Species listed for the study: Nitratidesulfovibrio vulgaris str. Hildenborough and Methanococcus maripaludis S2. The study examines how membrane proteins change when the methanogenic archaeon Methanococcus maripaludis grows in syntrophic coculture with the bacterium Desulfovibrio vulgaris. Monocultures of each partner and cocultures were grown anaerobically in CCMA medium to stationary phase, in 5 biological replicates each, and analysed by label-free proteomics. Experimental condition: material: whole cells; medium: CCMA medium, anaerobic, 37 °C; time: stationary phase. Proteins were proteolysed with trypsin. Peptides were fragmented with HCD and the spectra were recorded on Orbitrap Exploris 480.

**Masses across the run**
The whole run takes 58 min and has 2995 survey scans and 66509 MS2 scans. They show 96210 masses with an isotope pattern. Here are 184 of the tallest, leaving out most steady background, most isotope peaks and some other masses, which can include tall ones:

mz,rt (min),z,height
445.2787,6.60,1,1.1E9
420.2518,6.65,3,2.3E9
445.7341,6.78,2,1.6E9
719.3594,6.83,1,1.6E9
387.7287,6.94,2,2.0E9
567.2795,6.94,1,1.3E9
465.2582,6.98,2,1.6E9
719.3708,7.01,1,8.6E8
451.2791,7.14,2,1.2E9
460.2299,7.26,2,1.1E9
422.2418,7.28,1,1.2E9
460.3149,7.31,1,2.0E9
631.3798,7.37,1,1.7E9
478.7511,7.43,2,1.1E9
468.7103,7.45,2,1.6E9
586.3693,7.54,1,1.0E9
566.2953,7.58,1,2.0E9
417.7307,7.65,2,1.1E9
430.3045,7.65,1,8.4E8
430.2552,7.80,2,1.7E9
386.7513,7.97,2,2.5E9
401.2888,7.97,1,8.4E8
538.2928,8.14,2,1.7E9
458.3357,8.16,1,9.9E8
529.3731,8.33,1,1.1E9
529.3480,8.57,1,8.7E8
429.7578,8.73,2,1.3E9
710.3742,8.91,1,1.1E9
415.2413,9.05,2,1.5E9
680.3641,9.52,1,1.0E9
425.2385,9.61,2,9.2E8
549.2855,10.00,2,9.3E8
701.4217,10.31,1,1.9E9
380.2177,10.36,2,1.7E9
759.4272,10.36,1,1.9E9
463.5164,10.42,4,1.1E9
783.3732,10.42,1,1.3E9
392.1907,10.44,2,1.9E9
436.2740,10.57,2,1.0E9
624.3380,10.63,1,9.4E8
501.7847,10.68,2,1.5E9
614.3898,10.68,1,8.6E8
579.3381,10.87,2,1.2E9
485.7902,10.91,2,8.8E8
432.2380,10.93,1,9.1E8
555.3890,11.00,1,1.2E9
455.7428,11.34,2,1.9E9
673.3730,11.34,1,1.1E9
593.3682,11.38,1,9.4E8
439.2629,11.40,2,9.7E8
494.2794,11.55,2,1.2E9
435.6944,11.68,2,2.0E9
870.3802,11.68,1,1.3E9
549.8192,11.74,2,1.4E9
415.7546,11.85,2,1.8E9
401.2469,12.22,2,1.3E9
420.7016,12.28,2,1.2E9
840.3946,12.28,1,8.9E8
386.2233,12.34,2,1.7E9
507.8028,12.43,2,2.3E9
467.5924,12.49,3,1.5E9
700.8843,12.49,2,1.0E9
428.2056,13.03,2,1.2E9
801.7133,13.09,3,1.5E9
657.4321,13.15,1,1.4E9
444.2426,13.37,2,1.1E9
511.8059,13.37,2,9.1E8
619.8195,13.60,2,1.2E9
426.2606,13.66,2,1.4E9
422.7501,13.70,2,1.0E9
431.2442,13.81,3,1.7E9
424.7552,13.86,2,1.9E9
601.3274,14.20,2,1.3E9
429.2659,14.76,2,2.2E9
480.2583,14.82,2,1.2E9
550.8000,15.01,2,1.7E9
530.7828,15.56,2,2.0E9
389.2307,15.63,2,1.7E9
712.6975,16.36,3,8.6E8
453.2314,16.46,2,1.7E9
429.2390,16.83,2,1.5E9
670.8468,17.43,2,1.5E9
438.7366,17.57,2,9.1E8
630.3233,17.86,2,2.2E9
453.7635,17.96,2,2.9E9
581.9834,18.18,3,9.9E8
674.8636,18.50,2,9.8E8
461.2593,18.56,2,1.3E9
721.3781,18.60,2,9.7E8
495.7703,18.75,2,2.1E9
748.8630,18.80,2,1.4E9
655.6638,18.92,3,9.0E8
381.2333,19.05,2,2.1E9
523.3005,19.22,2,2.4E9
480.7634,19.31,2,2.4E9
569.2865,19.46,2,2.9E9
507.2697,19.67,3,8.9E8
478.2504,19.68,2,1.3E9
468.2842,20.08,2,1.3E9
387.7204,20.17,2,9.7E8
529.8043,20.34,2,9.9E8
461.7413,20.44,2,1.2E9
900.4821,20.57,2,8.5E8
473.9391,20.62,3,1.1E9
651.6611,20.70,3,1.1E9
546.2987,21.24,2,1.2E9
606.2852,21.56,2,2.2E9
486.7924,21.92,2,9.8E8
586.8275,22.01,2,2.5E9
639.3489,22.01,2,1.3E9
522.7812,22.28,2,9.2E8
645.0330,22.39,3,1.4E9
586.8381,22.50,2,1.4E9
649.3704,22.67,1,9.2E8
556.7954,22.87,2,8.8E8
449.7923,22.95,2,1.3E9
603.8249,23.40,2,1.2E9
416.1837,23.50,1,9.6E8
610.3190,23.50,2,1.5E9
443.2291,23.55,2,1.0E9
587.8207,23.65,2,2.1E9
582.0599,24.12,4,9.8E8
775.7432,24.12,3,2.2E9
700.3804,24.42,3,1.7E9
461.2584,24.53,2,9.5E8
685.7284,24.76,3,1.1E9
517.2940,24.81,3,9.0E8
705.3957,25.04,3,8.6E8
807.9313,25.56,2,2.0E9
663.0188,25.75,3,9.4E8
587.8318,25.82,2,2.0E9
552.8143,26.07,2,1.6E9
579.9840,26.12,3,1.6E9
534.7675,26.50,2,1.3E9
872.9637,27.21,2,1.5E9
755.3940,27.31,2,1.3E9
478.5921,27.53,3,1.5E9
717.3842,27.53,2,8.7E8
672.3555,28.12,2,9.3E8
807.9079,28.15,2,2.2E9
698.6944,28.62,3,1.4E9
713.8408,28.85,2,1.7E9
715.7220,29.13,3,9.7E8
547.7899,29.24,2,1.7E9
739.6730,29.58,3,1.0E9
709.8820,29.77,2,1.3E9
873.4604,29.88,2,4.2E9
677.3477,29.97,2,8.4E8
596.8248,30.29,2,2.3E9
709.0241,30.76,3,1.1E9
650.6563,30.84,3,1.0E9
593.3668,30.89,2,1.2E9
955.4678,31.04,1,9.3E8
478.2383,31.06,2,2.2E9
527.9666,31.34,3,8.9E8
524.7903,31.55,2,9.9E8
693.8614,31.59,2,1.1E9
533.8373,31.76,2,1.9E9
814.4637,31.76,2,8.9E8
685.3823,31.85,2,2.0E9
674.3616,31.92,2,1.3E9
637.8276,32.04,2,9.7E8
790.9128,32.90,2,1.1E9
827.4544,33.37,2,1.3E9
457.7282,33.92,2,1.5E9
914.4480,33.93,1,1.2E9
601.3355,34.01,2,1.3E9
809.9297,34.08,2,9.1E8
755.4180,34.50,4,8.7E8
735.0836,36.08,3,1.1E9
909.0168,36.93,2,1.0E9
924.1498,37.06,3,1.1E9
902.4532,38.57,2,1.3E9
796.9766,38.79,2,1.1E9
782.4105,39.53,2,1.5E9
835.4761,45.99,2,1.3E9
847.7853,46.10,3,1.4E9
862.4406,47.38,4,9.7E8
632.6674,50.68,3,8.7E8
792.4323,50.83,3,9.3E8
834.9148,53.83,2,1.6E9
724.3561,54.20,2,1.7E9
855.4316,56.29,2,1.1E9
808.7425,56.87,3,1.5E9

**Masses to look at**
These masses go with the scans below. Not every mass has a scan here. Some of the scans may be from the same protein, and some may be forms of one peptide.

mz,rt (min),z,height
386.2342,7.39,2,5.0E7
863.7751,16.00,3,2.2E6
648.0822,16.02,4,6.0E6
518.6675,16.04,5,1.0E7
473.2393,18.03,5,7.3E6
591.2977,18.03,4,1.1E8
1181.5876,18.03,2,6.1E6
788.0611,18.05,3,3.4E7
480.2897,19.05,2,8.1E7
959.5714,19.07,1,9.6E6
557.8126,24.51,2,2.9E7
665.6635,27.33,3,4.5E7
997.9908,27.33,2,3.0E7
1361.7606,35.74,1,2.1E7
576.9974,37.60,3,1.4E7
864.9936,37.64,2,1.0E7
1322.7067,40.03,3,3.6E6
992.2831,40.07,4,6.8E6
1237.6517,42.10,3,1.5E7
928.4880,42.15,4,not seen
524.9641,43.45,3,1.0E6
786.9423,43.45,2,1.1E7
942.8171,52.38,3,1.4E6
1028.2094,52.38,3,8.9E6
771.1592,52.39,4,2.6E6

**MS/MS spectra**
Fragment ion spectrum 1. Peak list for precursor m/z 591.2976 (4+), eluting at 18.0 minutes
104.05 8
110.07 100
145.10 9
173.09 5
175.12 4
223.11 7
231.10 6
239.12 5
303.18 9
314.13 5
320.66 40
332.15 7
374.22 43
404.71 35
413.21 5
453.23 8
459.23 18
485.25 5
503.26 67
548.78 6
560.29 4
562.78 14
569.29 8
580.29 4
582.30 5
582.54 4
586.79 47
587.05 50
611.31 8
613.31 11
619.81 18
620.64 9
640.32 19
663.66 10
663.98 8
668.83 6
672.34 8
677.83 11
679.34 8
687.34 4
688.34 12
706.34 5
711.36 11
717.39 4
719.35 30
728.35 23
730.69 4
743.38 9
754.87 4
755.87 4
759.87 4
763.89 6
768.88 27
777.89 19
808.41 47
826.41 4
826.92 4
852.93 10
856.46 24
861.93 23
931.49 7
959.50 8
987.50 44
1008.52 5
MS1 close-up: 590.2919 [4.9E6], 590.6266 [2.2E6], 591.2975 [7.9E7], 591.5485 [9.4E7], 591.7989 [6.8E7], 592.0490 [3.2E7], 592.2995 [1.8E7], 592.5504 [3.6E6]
Top hit: TALDRDALMHTETVPAHEAAGR (99%)
Peak identities:
imm M: 104.05
imm H: 110.07
a2: 145.10
b2: 173.09
y1: 175.12
internal TE: 231.10
internal HT: 239.12
y3: 303.18
internal TET-18: 314.13
y6^2: 320.66
internal TET: 332.15
y4: 374.22
y8^2: 404.71
internal ALMH: 453.23
y13^3: 459.23
y5-18: 485.25
y5: 503.26
y11-18^2: 560.29
b10^2: 562.78
y11^2: 569.29
precursor-18^4: 586.79
precursor-17^4: 587.05
b11^2: 613.31
y12^2: 619.81
b17^3: 620.64
y6: 640.32
b18^3: 663.66
b12-18^2: 668.83
b6: 672.34
b12^2: 677.83
y13-18^2: 679.34
b19^3: 687.34
y13^2: 688.34
y7: 711.36
b13-18^2: 719.35
b13^2: 728.35
y20^3: 730.69
b7: 743.38
b14-18^2: 768.88
b14^2: 777.89
y8: 808.41
b15^2: 826.41
b16-18^2: 852.93
b8: 856.46
b16^2: 861.93
a9: 959.50
b9: 987.50
y10: 1008.52

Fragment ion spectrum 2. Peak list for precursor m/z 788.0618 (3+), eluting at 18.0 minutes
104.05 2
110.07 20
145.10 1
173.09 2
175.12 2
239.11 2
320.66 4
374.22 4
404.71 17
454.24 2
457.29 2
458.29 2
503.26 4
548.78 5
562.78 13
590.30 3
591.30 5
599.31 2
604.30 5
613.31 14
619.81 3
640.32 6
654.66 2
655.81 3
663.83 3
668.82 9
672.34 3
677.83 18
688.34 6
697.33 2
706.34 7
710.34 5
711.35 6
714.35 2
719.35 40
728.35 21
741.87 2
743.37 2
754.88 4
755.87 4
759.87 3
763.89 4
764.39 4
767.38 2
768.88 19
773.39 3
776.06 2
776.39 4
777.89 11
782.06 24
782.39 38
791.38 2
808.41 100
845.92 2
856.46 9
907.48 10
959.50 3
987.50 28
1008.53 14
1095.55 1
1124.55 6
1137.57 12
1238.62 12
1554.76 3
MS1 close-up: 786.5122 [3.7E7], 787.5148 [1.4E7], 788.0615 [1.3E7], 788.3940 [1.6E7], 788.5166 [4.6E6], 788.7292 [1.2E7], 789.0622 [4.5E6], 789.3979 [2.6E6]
Same neutral mass as scan 1, at another charge and at about the same time. Shared peaks include scan 1's y6, y6^2, y7, y8, y8^2, y10, y12^2 and y13^2.
Top hit: TALDRDALMHTETVPAHEAAGR (99%)
Peak identities:
imm M: 104.05
imm H: 110.07
a2: 145.10
b2: 173.09
y1: 175.12
internal HT: 239.11
y6^2: 320.66
y4: 374.22
y8^2: 404.71
y9^2: 454.24
y5: 503.26
b10^2: 562.78
b11-18^2: 604.30
b11^2: 613.31
y12^2: 619.81
y6: 640.32
b12-18^2: 668.82
b6: 672.34
b12^2: 677.83
y13^2: 688.34
y7: 711.35
b13-18^2: 719.35
b13^2: 728.35
b7: 743.37
b14-18^2: 768.88
b14^2: 777.89
precursor-18^3: 782.06
precursor-17^3: 782.39
y8-17: 791.38
y8: 808.41
y16^2: 845.92
b8: 856.46
y9: 907.48
a9: 959.50
b9: 987.50
y10: 1008.53
y20^2: 1095.55
b10: 1124.55
y11: 1137.57
y12: 1238.62
b14: 1554.76

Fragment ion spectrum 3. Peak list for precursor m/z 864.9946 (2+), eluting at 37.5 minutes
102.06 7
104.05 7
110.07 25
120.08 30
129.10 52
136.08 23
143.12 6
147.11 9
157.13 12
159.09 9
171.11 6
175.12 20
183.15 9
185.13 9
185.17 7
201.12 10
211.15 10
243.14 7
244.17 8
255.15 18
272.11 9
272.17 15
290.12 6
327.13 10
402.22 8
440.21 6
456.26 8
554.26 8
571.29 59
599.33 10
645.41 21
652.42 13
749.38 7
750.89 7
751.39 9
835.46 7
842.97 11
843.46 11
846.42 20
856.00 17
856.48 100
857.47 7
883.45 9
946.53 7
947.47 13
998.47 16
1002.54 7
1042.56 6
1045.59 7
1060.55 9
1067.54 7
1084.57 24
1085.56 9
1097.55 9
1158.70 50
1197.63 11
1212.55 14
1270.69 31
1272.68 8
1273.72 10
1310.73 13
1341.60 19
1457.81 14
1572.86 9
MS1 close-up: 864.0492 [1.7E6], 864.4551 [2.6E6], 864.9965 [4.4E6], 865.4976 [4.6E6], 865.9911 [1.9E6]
Top hit: RLGEDIVATELLFPR (99%)
Peak identities:
imm E: 102.06
imm F: 120.08
internal LG-28: 143.12
internal LG: 171.11
y1: 175.12
internal EL: 243.14
y2-17: 255.15
y2: 272.17
y3-17: 402.22
b4: 456.26
b5-17: 554.26
b5: 571.29
b11^2: 599.33
y5: 645.41
precursor-18^2: 856.00
precursor-17^2: 856.48
y8: 946.53
y9: 1045.59
b10-17: 1067.54
b10: 1084.57
y10: 1158.70
b11: 1197.63
y11: 1273.72
b12: 1310.73
b13: 1457.81
y14: 1572.86
Probable co-eluting peptide: MSAVEDVDFSELMTR (2+), giving b3 290.12, y8 998.47, y10 1212.55, y11 1341.60

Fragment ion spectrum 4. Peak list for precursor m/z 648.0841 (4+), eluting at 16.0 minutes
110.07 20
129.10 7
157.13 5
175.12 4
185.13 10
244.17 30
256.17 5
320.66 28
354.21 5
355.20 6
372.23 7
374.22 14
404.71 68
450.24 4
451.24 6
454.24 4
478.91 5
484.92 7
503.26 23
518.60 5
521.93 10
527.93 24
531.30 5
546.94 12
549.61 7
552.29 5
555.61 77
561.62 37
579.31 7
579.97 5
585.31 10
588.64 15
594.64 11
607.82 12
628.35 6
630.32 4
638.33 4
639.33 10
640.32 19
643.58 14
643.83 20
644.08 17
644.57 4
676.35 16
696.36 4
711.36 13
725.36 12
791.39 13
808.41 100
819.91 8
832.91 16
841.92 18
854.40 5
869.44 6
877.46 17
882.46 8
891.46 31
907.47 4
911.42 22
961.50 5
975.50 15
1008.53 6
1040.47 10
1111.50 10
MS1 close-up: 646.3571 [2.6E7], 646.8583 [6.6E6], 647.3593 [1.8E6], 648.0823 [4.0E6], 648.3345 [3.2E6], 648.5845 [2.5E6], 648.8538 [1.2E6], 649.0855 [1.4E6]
Against scan 2, this peptide measures about 227.14 Da heavier. Recurring here: that scan's y5, y6, y6^2, y7, y8, y8^2, y9^2 and y10. Moved by the same mass, divided by the ion's charge: scan 2's b10^2 to 676.35 (b12^2 here), b12^2 to 791.39 (b14^2 here), b13^2 to 841.92 (b15^2 here), b14^2 to 891.46 (b16^2 here).
Top hit: ARTALDRDALMHTETVPAHEAAGR (99%)
Peak identities:
imm H: 110.07
internal AL-28: 157.13
y1: 175.12
internal AL: 185.13
y6^2: 320.66
y4: 374.22
y8^2: 404.71
b8^2: 450.24
b12^3: 451.24
y9^2: 454.24
b13^3: 484.92
y5: 503.26
b14^3: 527.93
b15^3: 561.62
b16^3: 594.64
b11^2: 607.82
b6: 628.35
y23^4: 630.32
y6: 640.32
precursor-18^4: 643.58
precursor-17^4: 643.83
precursor-17^4 iso1: 644.08
b12^2: 676.35
b19^3: 696.36
y7: 711.36
b14^2: 791.39
y8: 808.41
b15-18^2: 832.91
b15^2: 841.92
b16^2: 891.46
b18^2: 975.50
y10: 1008.53

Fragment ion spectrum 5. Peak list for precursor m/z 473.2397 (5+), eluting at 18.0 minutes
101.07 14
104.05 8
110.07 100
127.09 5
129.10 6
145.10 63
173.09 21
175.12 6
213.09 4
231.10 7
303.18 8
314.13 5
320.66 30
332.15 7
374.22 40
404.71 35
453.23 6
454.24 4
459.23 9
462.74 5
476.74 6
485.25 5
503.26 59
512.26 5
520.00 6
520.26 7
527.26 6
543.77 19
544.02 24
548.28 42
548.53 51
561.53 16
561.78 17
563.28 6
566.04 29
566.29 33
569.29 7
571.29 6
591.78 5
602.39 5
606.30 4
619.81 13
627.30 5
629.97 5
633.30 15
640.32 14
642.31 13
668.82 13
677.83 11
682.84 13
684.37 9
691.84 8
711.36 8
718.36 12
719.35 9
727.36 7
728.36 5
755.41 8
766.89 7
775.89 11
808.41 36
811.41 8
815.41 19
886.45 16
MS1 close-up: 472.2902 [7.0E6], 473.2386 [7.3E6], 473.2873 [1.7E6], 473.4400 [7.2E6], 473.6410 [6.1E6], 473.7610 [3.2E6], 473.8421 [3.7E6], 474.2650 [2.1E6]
The same neutral mass as scan 1, at another charge and at about the same time. Shared peaks include scan 1's y6, y6^2, y7, y8, y8^2, y11^2, y12^2 and y13^3.
Top hit: TALDRDALMHTETVPAHEAAGR (99%)
Peak identities:
imm M: 104.05
imm H: 110.07
a2: 145.10
b2: 173.09
y1: 175.12
internal TE-18: 213.09
internal TE: 231.10
y3: 303.18
internal TET-18: 314.13
y6^2: 320.66
internal TET: 332.15
y4: 374.22
y8^2: 404.71
internal ALMH: 453.23
y9^2: 454.24
y13^3: 459.23
y5-18: 485.25
y5: 503.26
y11^2: 569.29
y12^2: 619.81
y6: 640.32
b12-18^2: 668.82
b12^2: 677.83
y7: 711.36
b13-18^2: 719.35
b13^2: 728.36
y8: 808.41

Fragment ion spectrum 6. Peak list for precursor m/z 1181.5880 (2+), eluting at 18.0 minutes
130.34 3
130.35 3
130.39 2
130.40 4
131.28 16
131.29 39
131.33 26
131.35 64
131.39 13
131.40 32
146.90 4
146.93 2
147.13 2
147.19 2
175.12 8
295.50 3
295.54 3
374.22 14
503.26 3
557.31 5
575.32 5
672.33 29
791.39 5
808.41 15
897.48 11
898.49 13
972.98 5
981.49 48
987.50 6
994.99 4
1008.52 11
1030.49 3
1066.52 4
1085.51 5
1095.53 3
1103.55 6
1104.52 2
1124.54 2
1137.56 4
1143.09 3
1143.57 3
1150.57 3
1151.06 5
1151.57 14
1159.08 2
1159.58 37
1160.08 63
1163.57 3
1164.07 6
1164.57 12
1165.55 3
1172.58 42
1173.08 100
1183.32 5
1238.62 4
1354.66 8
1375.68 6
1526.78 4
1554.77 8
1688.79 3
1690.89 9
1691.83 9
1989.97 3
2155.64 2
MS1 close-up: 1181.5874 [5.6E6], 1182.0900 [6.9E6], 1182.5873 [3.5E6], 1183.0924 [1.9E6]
Same neutral mass as scan 1, at another charge and at about the same time. The peaks in common include scan 1's b6, b9, y1, y4, y5, y8 and y10.
Top hit: TALDRDALMHTETVPAHEAAGR (99%)
Peak identities:
y1: 175.12
y4: 374.22
y5: 503.26
b5: 557.31
b6: 672.33
y8-17: 791.39
y8: 808.41
y18-17^2: 972.98
y18^2: 981.49
b9: 987.50
b18^2: 994.99
y10: 1008.52
b19^2: 1030.49
b21-18^2: 1085.51
y20^2: 1095.53
b10: 1124.54
y11: 1137.56
precursor-18^2: 1172.58
precursor-17^2: 1173.08
y12: 1238.62
b12: 1354.66
y13: 1375.68
a14: 1526.78
b14: 1554.77

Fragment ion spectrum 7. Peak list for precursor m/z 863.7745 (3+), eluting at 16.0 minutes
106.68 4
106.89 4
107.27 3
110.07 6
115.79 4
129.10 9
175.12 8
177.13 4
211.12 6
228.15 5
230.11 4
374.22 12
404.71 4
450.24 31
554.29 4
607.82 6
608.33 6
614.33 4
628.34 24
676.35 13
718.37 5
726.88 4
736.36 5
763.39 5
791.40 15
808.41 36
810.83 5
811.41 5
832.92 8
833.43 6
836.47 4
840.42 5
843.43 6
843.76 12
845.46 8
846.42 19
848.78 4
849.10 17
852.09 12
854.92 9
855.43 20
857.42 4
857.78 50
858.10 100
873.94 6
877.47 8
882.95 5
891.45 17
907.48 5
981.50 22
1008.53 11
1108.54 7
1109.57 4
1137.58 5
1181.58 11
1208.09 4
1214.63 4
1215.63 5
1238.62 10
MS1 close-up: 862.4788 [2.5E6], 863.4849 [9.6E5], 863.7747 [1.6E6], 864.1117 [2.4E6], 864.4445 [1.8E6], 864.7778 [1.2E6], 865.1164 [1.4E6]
Same neutral mass as scan 4, in a different charge state and at about the same time. Recurring here: scan 4's b12^2, b14^2, b16^2, y1, y4, y8, y8^2 and y10.
Top hit: ARTALDRDALMHTETVPAHEAAGR (90%)
Peak identities:
imm H: 110.07
y1: 175.12
b2-17: 211.12
b2: 228.15
y4: 374.22
y8^2: 404.71
b8^2: 450.24
b11^2: 607.82
b11^2 iso1: 608.33
b6: 628.34
b12^2: 676.35
b13^2: 726.88
b14^2: 791.40
y8: 808.41
b15-18^2: 832.92
precursor-18^3: 857.78
precursor-17^3: 858.10
b16-17^2: 882.95
b16^2: 891.45
y9: 907.48
y18^2: 981.50
y10: 1008.53
b20^2: 1108.54
y11: 1137.58
y22^2: 1181.58
b23^2: 1208.09
b11: 1214.63
b11 iso1: 1215.63
y12: 1238.62

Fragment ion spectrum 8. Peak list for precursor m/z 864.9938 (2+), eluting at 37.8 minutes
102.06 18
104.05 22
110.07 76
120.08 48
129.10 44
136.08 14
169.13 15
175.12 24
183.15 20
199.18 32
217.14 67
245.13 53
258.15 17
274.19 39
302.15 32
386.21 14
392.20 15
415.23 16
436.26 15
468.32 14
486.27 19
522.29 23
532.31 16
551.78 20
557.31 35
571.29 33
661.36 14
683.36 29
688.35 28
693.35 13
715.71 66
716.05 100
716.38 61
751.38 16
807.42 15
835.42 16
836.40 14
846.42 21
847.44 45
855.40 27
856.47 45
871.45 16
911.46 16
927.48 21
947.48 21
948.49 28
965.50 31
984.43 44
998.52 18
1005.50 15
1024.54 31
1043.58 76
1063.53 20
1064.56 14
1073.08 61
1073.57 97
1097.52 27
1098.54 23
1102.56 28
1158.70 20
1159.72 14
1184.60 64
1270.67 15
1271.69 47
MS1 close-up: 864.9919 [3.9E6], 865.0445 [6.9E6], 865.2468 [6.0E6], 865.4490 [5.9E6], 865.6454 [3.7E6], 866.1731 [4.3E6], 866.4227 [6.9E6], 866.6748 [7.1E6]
The same precursor as scan 3 and at about the same time. Recurring here: that scan's b5, y1 and y10.
Top hit: RLGEDIVATELLFPR (60%) / other (40%)
Peak identities:
imm E: 102.06
imm F: 120.08
y1: 175.12
y4: 532.31
b5: 571.29
precursor-17^2: 856.47
y10: 1158.70

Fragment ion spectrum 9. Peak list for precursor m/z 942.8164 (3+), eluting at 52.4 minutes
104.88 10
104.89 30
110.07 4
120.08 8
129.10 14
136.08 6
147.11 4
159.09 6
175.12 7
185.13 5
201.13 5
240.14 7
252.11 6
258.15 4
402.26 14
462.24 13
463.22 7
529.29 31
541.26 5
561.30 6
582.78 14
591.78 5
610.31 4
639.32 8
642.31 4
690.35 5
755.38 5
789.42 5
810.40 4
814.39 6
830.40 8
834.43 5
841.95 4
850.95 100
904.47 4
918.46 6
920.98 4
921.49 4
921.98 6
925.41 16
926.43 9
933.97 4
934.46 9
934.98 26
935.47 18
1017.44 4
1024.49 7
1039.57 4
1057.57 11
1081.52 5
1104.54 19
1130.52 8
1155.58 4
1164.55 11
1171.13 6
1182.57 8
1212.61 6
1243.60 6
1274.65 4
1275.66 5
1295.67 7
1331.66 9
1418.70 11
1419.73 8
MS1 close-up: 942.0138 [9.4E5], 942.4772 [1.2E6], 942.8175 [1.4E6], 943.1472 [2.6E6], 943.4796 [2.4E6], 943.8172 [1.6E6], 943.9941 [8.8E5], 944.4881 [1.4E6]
Top hit: NHPLNAYDVGTLLSGGIWEVEVWEK (99%)
Peak identities:
imm H: 110.07
y1-18: 129.10
imm Y: 136.08
y1: 147.11
imm W: 159.09
b2: 252.11
y2-18: 258.15
y3: 462.24
b8^2: 463.22
b10^2: 541.26
y4: 561.30
b11-18^2: 582.78
b11^2: 591.78
b12-18^2: 639.32
y5: 690.35
y6: 789.42
b7: 810.40
y7: 918.46
b8: 925.41
b9: 1024.49
b10: 1081.52
y8: 1104.54
b11-18: 1164.55
b11: 1182.57
y10: 1274.65
y10 iso1: 1275.66
y11: 1331.66
y12: 1418.70

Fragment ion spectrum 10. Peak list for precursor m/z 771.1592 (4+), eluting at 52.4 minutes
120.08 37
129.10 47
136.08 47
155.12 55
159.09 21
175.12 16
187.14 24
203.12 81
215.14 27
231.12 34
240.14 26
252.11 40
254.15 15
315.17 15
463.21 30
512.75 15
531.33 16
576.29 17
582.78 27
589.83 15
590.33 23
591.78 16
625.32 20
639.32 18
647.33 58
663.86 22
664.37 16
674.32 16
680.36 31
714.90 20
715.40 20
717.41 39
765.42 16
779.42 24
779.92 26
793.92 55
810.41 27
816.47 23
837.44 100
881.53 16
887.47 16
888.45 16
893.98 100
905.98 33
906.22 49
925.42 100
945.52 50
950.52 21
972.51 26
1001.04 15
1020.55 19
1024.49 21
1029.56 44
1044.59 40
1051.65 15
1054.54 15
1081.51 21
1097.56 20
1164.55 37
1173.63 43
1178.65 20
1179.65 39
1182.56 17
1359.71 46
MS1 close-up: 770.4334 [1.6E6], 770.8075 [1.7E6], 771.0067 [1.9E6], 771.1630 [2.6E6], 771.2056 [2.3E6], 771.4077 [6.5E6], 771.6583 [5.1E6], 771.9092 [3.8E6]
Compared with scan 9, the neutral mass is about 255.18 Da heavier. Recurring here: scan 9's b2, b8, b8^2, b9, b10, b11 and b11^2. Moved by the same mass: that scan's y3 to 717.41 (y5 here), y4 to 816.47 (y6 here), y5 to 945.52 (y7 here), y6 to 1044.59 (y8 here), y7 to 1173.63 (y9 here).
Top hit: NHPLNAYDVGTLLSGGIWEVEVWEKVR (99%)
Peak identities:
imm Y: 136.08
imm W: 159.09
y1: 175.12
internal TL-28: 187.14
internal TL: 215.14
b2: 252.11
internal LSGG: 315.17
b8^2: 463.21
b9^2: 512.75
y4: 531.33
b5: 576.29
b11-18^2: 582.78
b11^2: 591.78
b12-18^2: 639.32
b6: 647.33
internal PLNAYD: 674.32
y10^2: 680.36
y5: 717.41
y12^2: 765.42
y13^2: 793.92
y6: 816.47
y14^2: 837.44
y15^2: 893.98
b8: 925.42
y7: 945.52
y16^2: 950.52
y18-18^2: 1020.55
b9: 1024.49
y18^2: 1029.56
y8: 1044.59
b10: 1081.51
b11-18: 1164.55
y9: 1173.63
b11: 1182.56
y10: 1359.71

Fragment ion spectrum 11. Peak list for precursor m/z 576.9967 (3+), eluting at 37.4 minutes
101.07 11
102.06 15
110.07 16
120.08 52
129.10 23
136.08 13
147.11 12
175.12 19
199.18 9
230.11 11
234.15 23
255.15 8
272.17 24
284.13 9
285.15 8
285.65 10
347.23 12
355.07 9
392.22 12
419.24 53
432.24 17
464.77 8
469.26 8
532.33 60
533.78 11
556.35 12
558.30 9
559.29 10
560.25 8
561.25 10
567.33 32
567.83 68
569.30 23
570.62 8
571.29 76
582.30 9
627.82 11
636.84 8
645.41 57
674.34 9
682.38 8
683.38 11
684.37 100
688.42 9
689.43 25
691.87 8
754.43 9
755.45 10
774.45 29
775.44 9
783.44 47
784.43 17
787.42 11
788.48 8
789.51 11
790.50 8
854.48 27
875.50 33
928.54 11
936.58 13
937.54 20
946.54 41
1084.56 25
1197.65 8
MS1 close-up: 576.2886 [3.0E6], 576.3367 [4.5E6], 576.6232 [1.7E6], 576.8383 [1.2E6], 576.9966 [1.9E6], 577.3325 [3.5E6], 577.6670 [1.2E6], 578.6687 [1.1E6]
Same neutral mass as scan 3, in a different charge state and at about the same time. Recurring here: scan 3's b5, b10, b11, y1, y2, y5 and y8.
Top hit: RLGEDIVATELLFPR (99%)
Peak identities:
imm E: 102.06
imm F: 120.08
y1: 175.12
y2-17: 255.15
y2: 272.17
b7^2: 392.22
y3: 419.24
y8-18^2: 464.77
b9-18^2: 469.26
y4: 532.33
b10-18^2: 533.78
b5: 571.29
y5: 645.41
b6: 684.37
y6: 774.45
b7: 783.44
b8: 854.48
y7: 875.50
y8: 946.54
b10: 1084.56
b11: 1197.65

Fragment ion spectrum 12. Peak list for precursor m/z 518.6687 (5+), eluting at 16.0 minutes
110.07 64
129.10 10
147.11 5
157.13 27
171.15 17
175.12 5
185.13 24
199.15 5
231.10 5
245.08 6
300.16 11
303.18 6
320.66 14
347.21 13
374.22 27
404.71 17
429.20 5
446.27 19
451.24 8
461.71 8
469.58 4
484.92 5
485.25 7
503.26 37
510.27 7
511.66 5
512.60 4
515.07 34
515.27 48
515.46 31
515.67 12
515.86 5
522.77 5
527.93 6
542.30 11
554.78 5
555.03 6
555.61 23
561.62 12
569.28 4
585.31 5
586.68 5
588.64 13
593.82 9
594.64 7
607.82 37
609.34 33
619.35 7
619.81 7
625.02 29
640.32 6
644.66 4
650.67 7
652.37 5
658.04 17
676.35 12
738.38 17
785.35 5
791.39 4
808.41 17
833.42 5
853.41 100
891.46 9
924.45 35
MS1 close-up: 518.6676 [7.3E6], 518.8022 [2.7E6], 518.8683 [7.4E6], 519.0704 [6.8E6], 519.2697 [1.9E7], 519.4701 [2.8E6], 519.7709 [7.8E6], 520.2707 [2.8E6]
The same neutral mass as scan 4, in a different charge state and at about the same time. Recurring here: scan 4's b16^3, y1, y4, y5, y6, y6^2, y8 and y8^2.
Top hit: ARTALDRDALMHTETVPAHEAAGR (99%)
Peak identities:
imm H: 110.07
y1: 175.12
internal TE: 231.10
y3: 303.18
y6^2: 320.66
y4: 374.22
y8^2: 404.71
b12^3: 451.24
b13^3: 484.92
y5-18: 485.25
y5: 503.26
precursor-18^5: 515.07
precursor-17^5: 515.27
precursor-17^5 iso1: 515.46
precursor-17^5 iso2: 515.67
b14^3: 527.93
b10^2: 542.30
b15^3: 561.62
b16^3: 594.64
b11^2: 607.82
y12^2: 619.81
y6: 640.32
b18^3: 650.67
b12^2: 676.35
y8: 808.41
b16^2: 891.46
Probable co-eluting peptide: LADEYVTAR (2+), giving b2 185.13, b3 300.16, y3 347.21, y4 446.27, y5 609.34, y6 738.38, y7 853.41, y8 924.45

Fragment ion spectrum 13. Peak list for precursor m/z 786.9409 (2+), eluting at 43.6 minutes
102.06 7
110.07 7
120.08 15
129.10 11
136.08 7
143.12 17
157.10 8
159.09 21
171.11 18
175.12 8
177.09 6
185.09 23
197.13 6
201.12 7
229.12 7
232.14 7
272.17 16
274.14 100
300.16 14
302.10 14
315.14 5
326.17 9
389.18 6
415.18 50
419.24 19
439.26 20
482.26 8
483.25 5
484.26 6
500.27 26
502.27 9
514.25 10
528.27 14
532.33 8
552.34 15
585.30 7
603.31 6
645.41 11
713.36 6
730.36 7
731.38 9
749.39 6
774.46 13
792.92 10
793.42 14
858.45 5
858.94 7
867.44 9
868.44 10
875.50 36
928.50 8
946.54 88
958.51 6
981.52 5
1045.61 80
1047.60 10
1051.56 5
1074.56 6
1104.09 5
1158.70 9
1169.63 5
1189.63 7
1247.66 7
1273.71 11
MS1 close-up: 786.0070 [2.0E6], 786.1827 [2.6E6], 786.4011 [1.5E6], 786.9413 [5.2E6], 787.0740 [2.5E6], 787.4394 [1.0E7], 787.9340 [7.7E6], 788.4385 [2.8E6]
Against scan 11, this peptide measures about 156.10 Da lighter. The peaks in common include scan 11's y1, y2, y3, y4, y5, y6, y7 and y8. Moved by the same mass: scan 11's b5 to 415.18 (b4 here), b6 to 528.27 (b5 here).
Top hit: LGEDIVATELLFPR (99%)
Peak identities:
imm E: 102.06
imm F: 120.08
a2: 143.12
b2: 171.11
y1: 175.12
internal DI-28: 201.12
internal DI: 229.12
y2: 272.17
b3: 300.16
internal GED: 302.10
b4: 415.18
y3: 419.24
a5: 500.27
b5: 528.27
y4: 532.33
y5: 645.41
y6: 774.46
y7: 875.50
y8: 946.54
y9: 1045.61
y10: 1158.70
y11: 1273.71

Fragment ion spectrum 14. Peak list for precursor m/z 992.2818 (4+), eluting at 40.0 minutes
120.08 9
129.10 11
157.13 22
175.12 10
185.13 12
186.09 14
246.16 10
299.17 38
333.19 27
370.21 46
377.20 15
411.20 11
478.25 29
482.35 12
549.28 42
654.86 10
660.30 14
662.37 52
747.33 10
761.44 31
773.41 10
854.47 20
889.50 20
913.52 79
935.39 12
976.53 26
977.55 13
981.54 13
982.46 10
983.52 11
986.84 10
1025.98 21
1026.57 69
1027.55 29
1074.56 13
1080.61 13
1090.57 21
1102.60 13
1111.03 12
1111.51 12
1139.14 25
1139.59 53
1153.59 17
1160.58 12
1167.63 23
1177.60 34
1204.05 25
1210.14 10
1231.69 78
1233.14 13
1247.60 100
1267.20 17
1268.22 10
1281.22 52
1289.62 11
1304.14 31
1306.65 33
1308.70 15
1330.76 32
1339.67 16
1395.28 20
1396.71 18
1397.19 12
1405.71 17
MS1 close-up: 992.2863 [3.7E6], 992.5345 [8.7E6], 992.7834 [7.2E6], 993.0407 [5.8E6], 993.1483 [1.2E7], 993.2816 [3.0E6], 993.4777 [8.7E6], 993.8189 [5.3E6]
Top hit: VRIIPTGDEVLDFTLRPEPGAGQVVESNSQVLATMAR (99%)
Peak identities:
b2-17^2: 120.08
y1: 175.12
internal GQ: 186.09
y2: 246.16
y3: 377.20
internal PGAGQ: 411.20
y4: 478.25
y5: 549.28
b12^2: 654.86
y6: 662.37
y7: 761.44
b24^3: 854.47
y8: 889.50
b16^2: 913.52
y9: 976.53
b9: 981.54
b18^2: 1026.57
b10: 1080.61
y10: 1090.57
y11-17: 1160.58
b22^2: 1167.63
y11: 1177.60
y12-17: 1289.62
y12: 1306.65
y13: 1405.71
Probable co-eluting peptide: AINALSEGGISGFYLKEYQGMSPDDWK (3+), giving b2 185.13, b3 299.17, y2 333.19, b4 370.21, y5 660.30, y6 747.33, y8 935.39

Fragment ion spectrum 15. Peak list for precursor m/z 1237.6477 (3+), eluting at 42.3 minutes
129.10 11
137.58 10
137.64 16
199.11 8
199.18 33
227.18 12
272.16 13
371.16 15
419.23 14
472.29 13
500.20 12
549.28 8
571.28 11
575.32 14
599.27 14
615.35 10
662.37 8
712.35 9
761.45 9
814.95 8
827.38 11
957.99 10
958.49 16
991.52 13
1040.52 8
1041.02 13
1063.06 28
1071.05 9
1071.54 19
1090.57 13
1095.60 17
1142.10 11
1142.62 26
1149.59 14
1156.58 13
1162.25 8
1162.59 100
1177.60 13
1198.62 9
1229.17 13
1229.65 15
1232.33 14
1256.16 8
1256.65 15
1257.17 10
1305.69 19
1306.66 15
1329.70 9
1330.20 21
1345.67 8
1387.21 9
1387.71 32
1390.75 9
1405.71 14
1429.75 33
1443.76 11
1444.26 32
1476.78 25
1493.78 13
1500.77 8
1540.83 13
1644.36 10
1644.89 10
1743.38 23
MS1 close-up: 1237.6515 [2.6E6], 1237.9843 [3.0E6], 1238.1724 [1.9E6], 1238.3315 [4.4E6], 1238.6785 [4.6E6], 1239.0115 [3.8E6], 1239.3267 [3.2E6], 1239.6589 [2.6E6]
Against scan 14, the neutral mass is about 255.18 Da lighter. Recurring here: scan 14's y5, y6, y10, y11, y12 and y13.
Top hit: IIPTGDEVLDFTLRPEPGAGQVVESNSQVLATMAR (90%)
Peak identities:
a2: 199.18
b2: 227.18
internal PTGD: 371.16
internal PTGDE: 500.20
y5: 549.28
internal PTGDEV: 599.27
y6: 662.37
y19^2: 957.99
y19^2 iso1: 958.49
y21^2: 1071.05
y10: 1090.57
y33^3: 1162.25
y11: 1177.60
y24^2: 1256.16
y12: 1306.66
y25^2: 1329.70
y25^2 iso1: 1330.20
y26^2: 1387.21
y13-18: 1387.71
y13: 1405.71
y27^2: 1443.76
y27^2 iso1: 1444.26

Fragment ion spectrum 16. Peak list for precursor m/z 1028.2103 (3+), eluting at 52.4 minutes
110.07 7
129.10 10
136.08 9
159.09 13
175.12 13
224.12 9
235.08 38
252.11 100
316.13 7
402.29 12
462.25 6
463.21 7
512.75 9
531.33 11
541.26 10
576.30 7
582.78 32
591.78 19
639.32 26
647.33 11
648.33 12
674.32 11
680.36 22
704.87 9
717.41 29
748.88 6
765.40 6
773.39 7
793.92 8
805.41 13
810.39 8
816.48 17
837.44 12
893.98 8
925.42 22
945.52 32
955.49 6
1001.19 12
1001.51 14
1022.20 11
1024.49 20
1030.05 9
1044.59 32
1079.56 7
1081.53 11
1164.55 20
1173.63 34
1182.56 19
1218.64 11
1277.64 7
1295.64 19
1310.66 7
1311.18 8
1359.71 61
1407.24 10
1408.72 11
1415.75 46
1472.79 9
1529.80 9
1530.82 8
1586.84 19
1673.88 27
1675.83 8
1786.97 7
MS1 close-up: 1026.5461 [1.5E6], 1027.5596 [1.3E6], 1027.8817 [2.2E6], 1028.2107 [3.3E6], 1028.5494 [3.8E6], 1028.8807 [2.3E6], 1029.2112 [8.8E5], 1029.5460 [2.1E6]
Top hit: NHPLNAYDVGTLLSGGIWEVEVWEKVR isolated at M+1 (98%)
Peak identities:
imm H: 110.07
imm Y: 136.08
imm W: 159.09
y1: 175.12
a2: 224.12
b2-17: 235.08
b2: 252.11
internal WE: 316.13
y3: 402.29
b4: 462.25
b8^2: 463.21
b9^2: 512.75
y4: 531.33
b10^2: 541.26
b5: 576.30
b11-18^2: 582.78
b11^2: 591.78
b12-18^2: 639.32
b6: 647.33
b12^2: 648.33
internal PLNAYD: 674.32
y10^2: 680.36
b13^2: 704.87
y5: 717.41
y12^2: 765.40
y13^2: 793.92
b16^2: 805.41
b7: 810.39
y6: 816.48
y14^2: 837.44
y15^2: 893.98
b8: 925.42
y7: 945.52
precursor-17^3: 1022.20
b9: 1024.49
y8: 1044.59
b11-18: 1164.55
y9: 1173.63
b11: 1182.56
b12-18: 1277.64
b12: 1295.64
y10: 1359.71
y25-17^2: 1407.24
b13: 1408.72
y25^2: 1415.75
y11: 1472.79
y13: 1586.84
y14: 1673.88
y15: 1786.97

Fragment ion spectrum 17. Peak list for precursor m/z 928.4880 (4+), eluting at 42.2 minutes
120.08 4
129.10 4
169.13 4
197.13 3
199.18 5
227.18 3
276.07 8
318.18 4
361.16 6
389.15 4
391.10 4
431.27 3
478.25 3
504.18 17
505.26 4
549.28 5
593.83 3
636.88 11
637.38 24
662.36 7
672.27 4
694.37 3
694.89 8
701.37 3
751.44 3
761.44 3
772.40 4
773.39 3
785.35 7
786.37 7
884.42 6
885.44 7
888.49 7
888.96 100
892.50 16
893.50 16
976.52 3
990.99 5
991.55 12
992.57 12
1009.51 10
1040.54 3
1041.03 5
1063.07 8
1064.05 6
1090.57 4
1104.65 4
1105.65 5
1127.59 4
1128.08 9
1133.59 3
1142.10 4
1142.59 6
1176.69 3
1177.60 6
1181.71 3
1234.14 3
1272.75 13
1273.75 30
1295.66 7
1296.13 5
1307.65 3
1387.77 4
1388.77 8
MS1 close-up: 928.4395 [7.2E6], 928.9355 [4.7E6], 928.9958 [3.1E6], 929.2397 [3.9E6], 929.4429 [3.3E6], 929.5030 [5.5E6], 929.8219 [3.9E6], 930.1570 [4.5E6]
Same neutral mass as scan 15, at another charge and at about the same time. Recurring here: that scan's b2, y5, y6, y10 and y11.
Top hit: IIPTGDEVLDFTLRPEPGAGQVVESNSQVLATMAR (60%) / other (40%)
Peak identities:
imm F: 120.08
a2: 199.18
b2: 227.18
y4: 478.25
y5: 549.28
y6: 662.36
y7: 761.44
y9: 976.52
y10: 1090.57
y11: 1177.60

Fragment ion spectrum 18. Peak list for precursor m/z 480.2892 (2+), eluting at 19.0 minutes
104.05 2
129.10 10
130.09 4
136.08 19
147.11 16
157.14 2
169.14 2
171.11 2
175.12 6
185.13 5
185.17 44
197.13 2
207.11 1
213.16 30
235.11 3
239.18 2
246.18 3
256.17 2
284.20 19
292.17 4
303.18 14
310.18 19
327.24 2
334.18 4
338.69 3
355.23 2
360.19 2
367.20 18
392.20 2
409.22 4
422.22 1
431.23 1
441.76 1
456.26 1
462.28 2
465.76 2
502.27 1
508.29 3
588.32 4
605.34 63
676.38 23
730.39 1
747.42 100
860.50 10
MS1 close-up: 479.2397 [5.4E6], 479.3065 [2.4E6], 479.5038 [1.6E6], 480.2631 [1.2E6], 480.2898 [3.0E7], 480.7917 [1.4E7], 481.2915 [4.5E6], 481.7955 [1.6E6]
Top hit: VLAAPVYAR (99%)
Peak identities:
imm Y: 136.08
internal PV-28: 169.14
y1: 175.12
a2: 185.17
internal PV: 197.13
internal YA-28: 207.11
b2: 213.16
internal YA: 235.11
internal LAA: 256.17
b3: 284.20
y5^2: 303.18
a4: 327.24
internal VYA: 334.18
y6^2: 338.69
b4: 355.23
internal PVY: 360.19
y3-17: 392.20
y3: 409.22
internal APVY: 431.23
y4: 508.29
y5-17: 588.32
y5: 605.34
y6: 676.38
y7-17: 730.39
y7: 747.42
y8: 860.50

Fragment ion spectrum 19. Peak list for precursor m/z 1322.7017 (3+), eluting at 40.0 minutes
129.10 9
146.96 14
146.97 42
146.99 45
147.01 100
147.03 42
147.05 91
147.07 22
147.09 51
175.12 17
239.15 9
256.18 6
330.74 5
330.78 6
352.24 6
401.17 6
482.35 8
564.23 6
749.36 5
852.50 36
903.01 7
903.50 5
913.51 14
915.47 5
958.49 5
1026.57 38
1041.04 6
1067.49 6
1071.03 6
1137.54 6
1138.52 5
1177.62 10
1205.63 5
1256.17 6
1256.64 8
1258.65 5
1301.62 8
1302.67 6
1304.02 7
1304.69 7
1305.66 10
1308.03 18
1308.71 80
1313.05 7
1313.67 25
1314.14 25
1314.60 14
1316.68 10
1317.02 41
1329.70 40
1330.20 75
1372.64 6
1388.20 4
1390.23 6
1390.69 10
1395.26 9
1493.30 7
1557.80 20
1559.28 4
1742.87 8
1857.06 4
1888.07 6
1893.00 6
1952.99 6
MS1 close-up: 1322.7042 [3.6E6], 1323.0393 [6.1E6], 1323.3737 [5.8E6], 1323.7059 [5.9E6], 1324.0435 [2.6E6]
Same neutral mass as scan 14, in a different charge state and at about the same time. Recurring here: scan 14's b16^2, b18^2, y1 and y11.
Top hit: VRIIPTGDEVLDFTLRPEPGAGQVVESNSQVLATMAR (90%)
Peak identities:
y1: 175.12
b2-17: 239.15
b2: 256.18
b3-17: 352.24
internal GDEV: 401.17
b4: 482.35
b8: 852.50
b16^2: 913.51
b18^2: 1026.57
y21^2: 1071.03
y11: 1177.62
y23^2: 1205.63
y24^2: 1256.17
b12: 1308.71
precursor-18^3: 1316.68
precursor-17^3: 1317.02
y25^2: 1329.70
y25^2 iso1: 1330.20
b26^2: 1395.26
y28^2: 1493.30
y29^2: 1557.80
y33^2: 1742.87

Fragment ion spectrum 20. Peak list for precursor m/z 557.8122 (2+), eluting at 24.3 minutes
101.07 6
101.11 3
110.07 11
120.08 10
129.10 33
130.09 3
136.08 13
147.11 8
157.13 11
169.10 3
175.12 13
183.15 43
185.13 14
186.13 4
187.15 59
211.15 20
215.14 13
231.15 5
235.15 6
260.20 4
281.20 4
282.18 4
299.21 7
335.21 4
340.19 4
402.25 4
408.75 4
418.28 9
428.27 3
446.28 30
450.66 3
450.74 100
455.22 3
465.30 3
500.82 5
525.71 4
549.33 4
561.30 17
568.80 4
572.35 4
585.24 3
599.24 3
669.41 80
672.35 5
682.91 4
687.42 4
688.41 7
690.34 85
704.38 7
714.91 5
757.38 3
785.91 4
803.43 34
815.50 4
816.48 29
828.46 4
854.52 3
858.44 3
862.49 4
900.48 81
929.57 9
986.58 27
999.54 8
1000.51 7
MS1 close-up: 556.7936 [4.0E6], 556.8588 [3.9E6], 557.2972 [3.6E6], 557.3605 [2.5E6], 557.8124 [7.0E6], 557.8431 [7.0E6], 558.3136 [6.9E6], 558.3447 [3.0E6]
Top hit: TLPIEDAVTR (99%)
Peak identities:
y1: 175.12
internal LP-28: 183.15
a2: 187.15
internal LP: 211.15
b2: 215.14
internal PIE: 340.19
y4-18: 428.27
y4: 446.28
y8^2: 450.74
y5: 561.30
y6: 690.34
y7: 803.43
y8: 900.48
Probable co-eluting peptide: KGLFPAVGAVR (2+), giving b3 299.21, y4 402.25, y6 572.35, y7 669.41, y10 986.58

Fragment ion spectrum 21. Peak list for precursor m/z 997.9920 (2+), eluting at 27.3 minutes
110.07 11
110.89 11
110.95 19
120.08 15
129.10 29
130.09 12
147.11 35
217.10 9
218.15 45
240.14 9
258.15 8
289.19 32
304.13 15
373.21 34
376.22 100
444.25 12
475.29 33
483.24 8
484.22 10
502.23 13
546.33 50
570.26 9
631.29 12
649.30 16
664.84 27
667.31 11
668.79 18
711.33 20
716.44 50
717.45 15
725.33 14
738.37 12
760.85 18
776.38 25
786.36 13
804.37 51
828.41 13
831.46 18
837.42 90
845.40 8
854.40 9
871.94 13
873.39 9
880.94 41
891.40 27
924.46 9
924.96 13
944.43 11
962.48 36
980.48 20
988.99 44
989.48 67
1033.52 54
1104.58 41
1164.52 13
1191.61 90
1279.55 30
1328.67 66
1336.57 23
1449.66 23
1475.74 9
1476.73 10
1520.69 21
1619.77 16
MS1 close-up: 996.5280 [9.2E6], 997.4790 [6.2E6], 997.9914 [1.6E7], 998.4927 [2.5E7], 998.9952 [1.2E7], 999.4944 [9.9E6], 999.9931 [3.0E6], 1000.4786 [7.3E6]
Top hit: FSSPTFHSAAMDGIAVSAAK (99%)
Peak identities:
imm H: 110.07
imm F: 120.08
y1-18: 129.10
y1-17: 130.09
y1: 147.11
b2-18: 217.10
y2: 218.15
internal AVS-18: 240.14
internal AVS: 258.15
y3: 289.19
b3-18: 304.13
y4: 376.22
y5: 475.29
internal PTFH: 483.24
b5-18: 502.23
y6: 546.33
b6-18: 649.30
y14^2: 664.84
b6: 667.31
b13^2: 668.79
y8: 716.44
b14^2: 725.33
y15^2: 738.37
b15^2: 760.85
a7: 776.38
b7-18: 786.36
b7: 804.37
y17-18^2: 828.41
y9: 831.46
y17^2: 837.42
y18-18^2: 871.94
b8-18: 873.39
y18^2: 880.94
b8: 891.40
y19^2: 924.46
y19^2 iso1: 924.96
b9-18: 944.43
precursor-18^2: 988.99
precursor-17^2: 989.48
y12: 1104.58
b11: 1164.52
y13: 1191.61
b12: 1279.55
y14: 1328.67
b13: 1336.57
b14: 1449.66
y15: 1475.74
y15 iso1: 1476.73
b15: 1520.69
b16: 1619.77

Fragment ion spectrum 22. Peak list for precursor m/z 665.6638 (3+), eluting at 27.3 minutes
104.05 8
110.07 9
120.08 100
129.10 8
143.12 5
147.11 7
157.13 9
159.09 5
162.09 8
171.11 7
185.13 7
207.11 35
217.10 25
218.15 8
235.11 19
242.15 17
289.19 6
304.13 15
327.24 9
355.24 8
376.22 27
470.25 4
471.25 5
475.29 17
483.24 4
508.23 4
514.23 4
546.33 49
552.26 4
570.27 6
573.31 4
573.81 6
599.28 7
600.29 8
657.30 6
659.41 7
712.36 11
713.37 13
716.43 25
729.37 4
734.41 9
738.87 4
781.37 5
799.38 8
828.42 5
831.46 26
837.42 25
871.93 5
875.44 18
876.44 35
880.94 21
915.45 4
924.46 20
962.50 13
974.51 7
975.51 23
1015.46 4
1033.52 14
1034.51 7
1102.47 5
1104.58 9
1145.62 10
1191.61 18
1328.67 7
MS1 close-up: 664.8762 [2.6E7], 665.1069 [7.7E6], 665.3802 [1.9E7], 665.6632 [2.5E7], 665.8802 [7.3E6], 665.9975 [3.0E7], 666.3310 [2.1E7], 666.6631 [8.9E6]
The same neutral mass as scan 21, at another charge and at about the same time. Recurring here: that scan's y8, y9, y12, y13, y14, y17^2, y18^2 and y19^2.
Top hit: FSSPTFHSAAMDGIAVSAAK (99%)
Peak identities:
imm M: 104.05
imm H: 110.07
imm F: 120.08
y1-18: 129.10
internal GI-28: 143.12
y1: 147.11
internal GI: 171.11
a2: 207.11
b2-18: 217.10
y2: 218.15
b2: 235.11
y3: 289.19
b3-18: 304.13
y4: 376.22
y5: 475.29
internal PTFH: 483.24
b10-18^2: 508.23
y6: 546.33
internal PTFHS: 570.27
y7: 659.41
y8: 716.43
y15-18^2: 729.37
y17-18^2: 828.42
y9: 831.46
y17^2: 837.42
y18-18^2: 871.93
y18^2: 880.94
y19-18^2: 915.45
y19^2: 924.46
y10: 962.50
b10-18: 1015.46
y12: 1104.58
y13: 1191.61
y14: 1328.67
Probable co-eluting peptide: ALGLVYIESHAR (2+), giving b2 185.13, b3 242.15, b4 355.24, y4 470.25, y7 875.44, y8 974.51

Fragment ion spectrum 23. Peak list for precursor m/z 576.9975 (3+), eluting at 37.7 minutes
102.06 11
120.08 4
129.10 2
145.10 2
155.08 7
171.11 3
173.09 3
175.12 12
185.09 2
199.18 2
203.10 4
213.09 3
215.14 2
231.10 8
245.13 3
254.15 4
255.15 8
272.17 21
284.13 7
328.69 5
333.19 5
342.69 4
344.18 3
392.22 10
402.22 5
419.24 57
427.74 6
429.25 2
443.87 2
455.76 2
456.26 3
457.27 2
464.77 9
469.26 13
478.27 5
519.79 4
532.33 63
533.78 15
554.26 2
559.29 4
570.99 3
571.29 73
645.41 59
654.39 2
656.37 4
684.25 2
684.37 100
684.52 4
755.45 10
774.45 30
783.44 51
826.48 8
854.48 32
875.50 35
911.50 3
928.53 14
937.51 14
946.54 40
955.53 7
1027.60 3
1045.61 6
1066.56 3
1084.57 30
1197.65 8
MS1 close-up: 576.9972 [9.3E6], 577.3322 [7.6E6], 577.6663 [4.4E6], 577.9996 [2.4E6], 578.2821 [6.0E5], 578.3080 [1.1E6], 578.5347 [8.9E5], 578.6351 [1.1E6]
The same precursor as scan 11 and at about the same time. Recurring here: that scan's y1, y2, y3, y4, y5, y6, y7 and y8.
Top hit: RLGEDIVATELLFPR (99%)
Peak identities:
imm E: 102.06
imm F: 120.08
internal AT-28: 145.10
internal AT-18: 155.08
internal LG: 171.11
internal AT: 173.09
y1: 175.12
internal TE-28: 203.10
internal TE-18: 213.09
internal TE: 231.10
internal FP: 245.13
y2-17: 255.15
y2: 272.17
b6^2: 342.69
internal TEL: 344.18
b7^2: 392.22
y3-17: 402.22
y3: 419.24
b8^2: 427.74
y7-18^2: 429.25
b4: 456.26
internal TELL: 457.27
y8-18^2: 464.77
b9-18^2: 469.26
b9^2: 478.27
y4: 532.33
b10-18^2: 533.78
b5-17: 554.26
precursor-18^3: 570.99
b5: 571.29
y5: 645.41
a6: 656.37
b6: 684.37
a7: 755.45
y6: 774.45
b7: 783.44
a8: 826.48
b8: 854.48
y7: 875.50
y8-18: 928.53
b9-18: 937.51
y8: 946.54
b9: 955.53
y9-18: 1027.60
y9: 1045.61
b10-18: 1066.56
b10: 1084.57
b11: 1197.65

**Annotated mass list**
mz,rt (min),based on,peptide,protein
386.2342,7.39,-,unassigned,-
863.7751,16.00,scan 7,ARTALDRDALMHTETVPAHEAAGR,moeA
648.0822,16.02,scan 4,ARTALDRDALMHTETVPAHEAAGR,moeA
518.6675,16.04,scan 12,ARTALDRDALMHTETVPAHEAAGR,moeA
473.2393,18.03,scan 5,TALDRDALMHTETVPAHEAAGR,moeA
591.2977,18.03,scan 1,TALDRDALMHTETVPAHEAAGR,moeA
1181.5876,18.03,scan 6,TALDRDALMHTETVPAHEAAGR,moeA
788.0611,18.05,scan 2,TALDRDALMHTETVPAHEAAGR,moeA
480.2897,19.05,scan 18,VLAAPVYAR,moeA
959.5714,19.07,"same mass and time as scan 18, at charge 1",VLAAPVYAR,moeA
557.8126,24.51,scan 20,TLPIEDAVTR,moeA
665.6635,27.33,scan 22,FSSPTFHSAAMDGIAVSAAK,moeA
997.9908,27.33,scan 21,FSSPTFHSAAMDGIAVSAAK,moeA
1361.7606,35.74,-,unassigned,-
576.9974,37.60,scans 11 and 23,RLGEDIVATELLFPR,moeA
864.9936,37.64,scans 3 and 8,RLGEDIVATELLFPR,moeA
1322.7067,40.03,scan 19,VRIIPTGDEVLDFTLRPEPGAGQVVESNSQVLATMAR,moeA
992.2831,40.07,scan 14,VRIIPTGDEVLDFTLRPEPGAGQVVESNSQVLATMAR,moeA
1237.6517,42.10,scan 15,IIPTGDEVLDFTLRPEPGAGQVVESNSQVLATMAR,moeA
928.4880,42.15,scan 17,IIPTGDEVLDFTLRPEPGAGQVVESNSQVLATMAR (uncertain),"moeA, if the peptide is right"
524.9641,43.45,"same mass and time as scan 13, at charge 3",LGEDIVATELLFPR,moeA
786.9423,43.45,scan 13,LGEDIVATELLFPR,moeA
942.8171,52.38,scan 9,NHPLNAYDVGTLLSGGIWEVEVWEK,moeA
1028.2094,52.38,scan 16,NHPLNAYDVGTLLSGGIWEVEVWEKVR isolated at M+1,moeA
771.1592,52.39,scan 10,NHPLNAYDVGTLLSGGIWEVEVWEKVR,moeA

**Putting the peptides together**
- Scans 1, 2, 3, 4, 5, 6, 7, 9, 10, 11, 12, 13, 14, 15, 16, 18, 19, 20, 21, 22 and 23: 11 peptides of Molybdopterin molybdenumtransferase (moeA, Q726W6, Nitratidesulfovibrio vulgaris). These scans cover residues 12-74 and 136-214 of its 650 residues. Scans 8 and 17 may belong here too.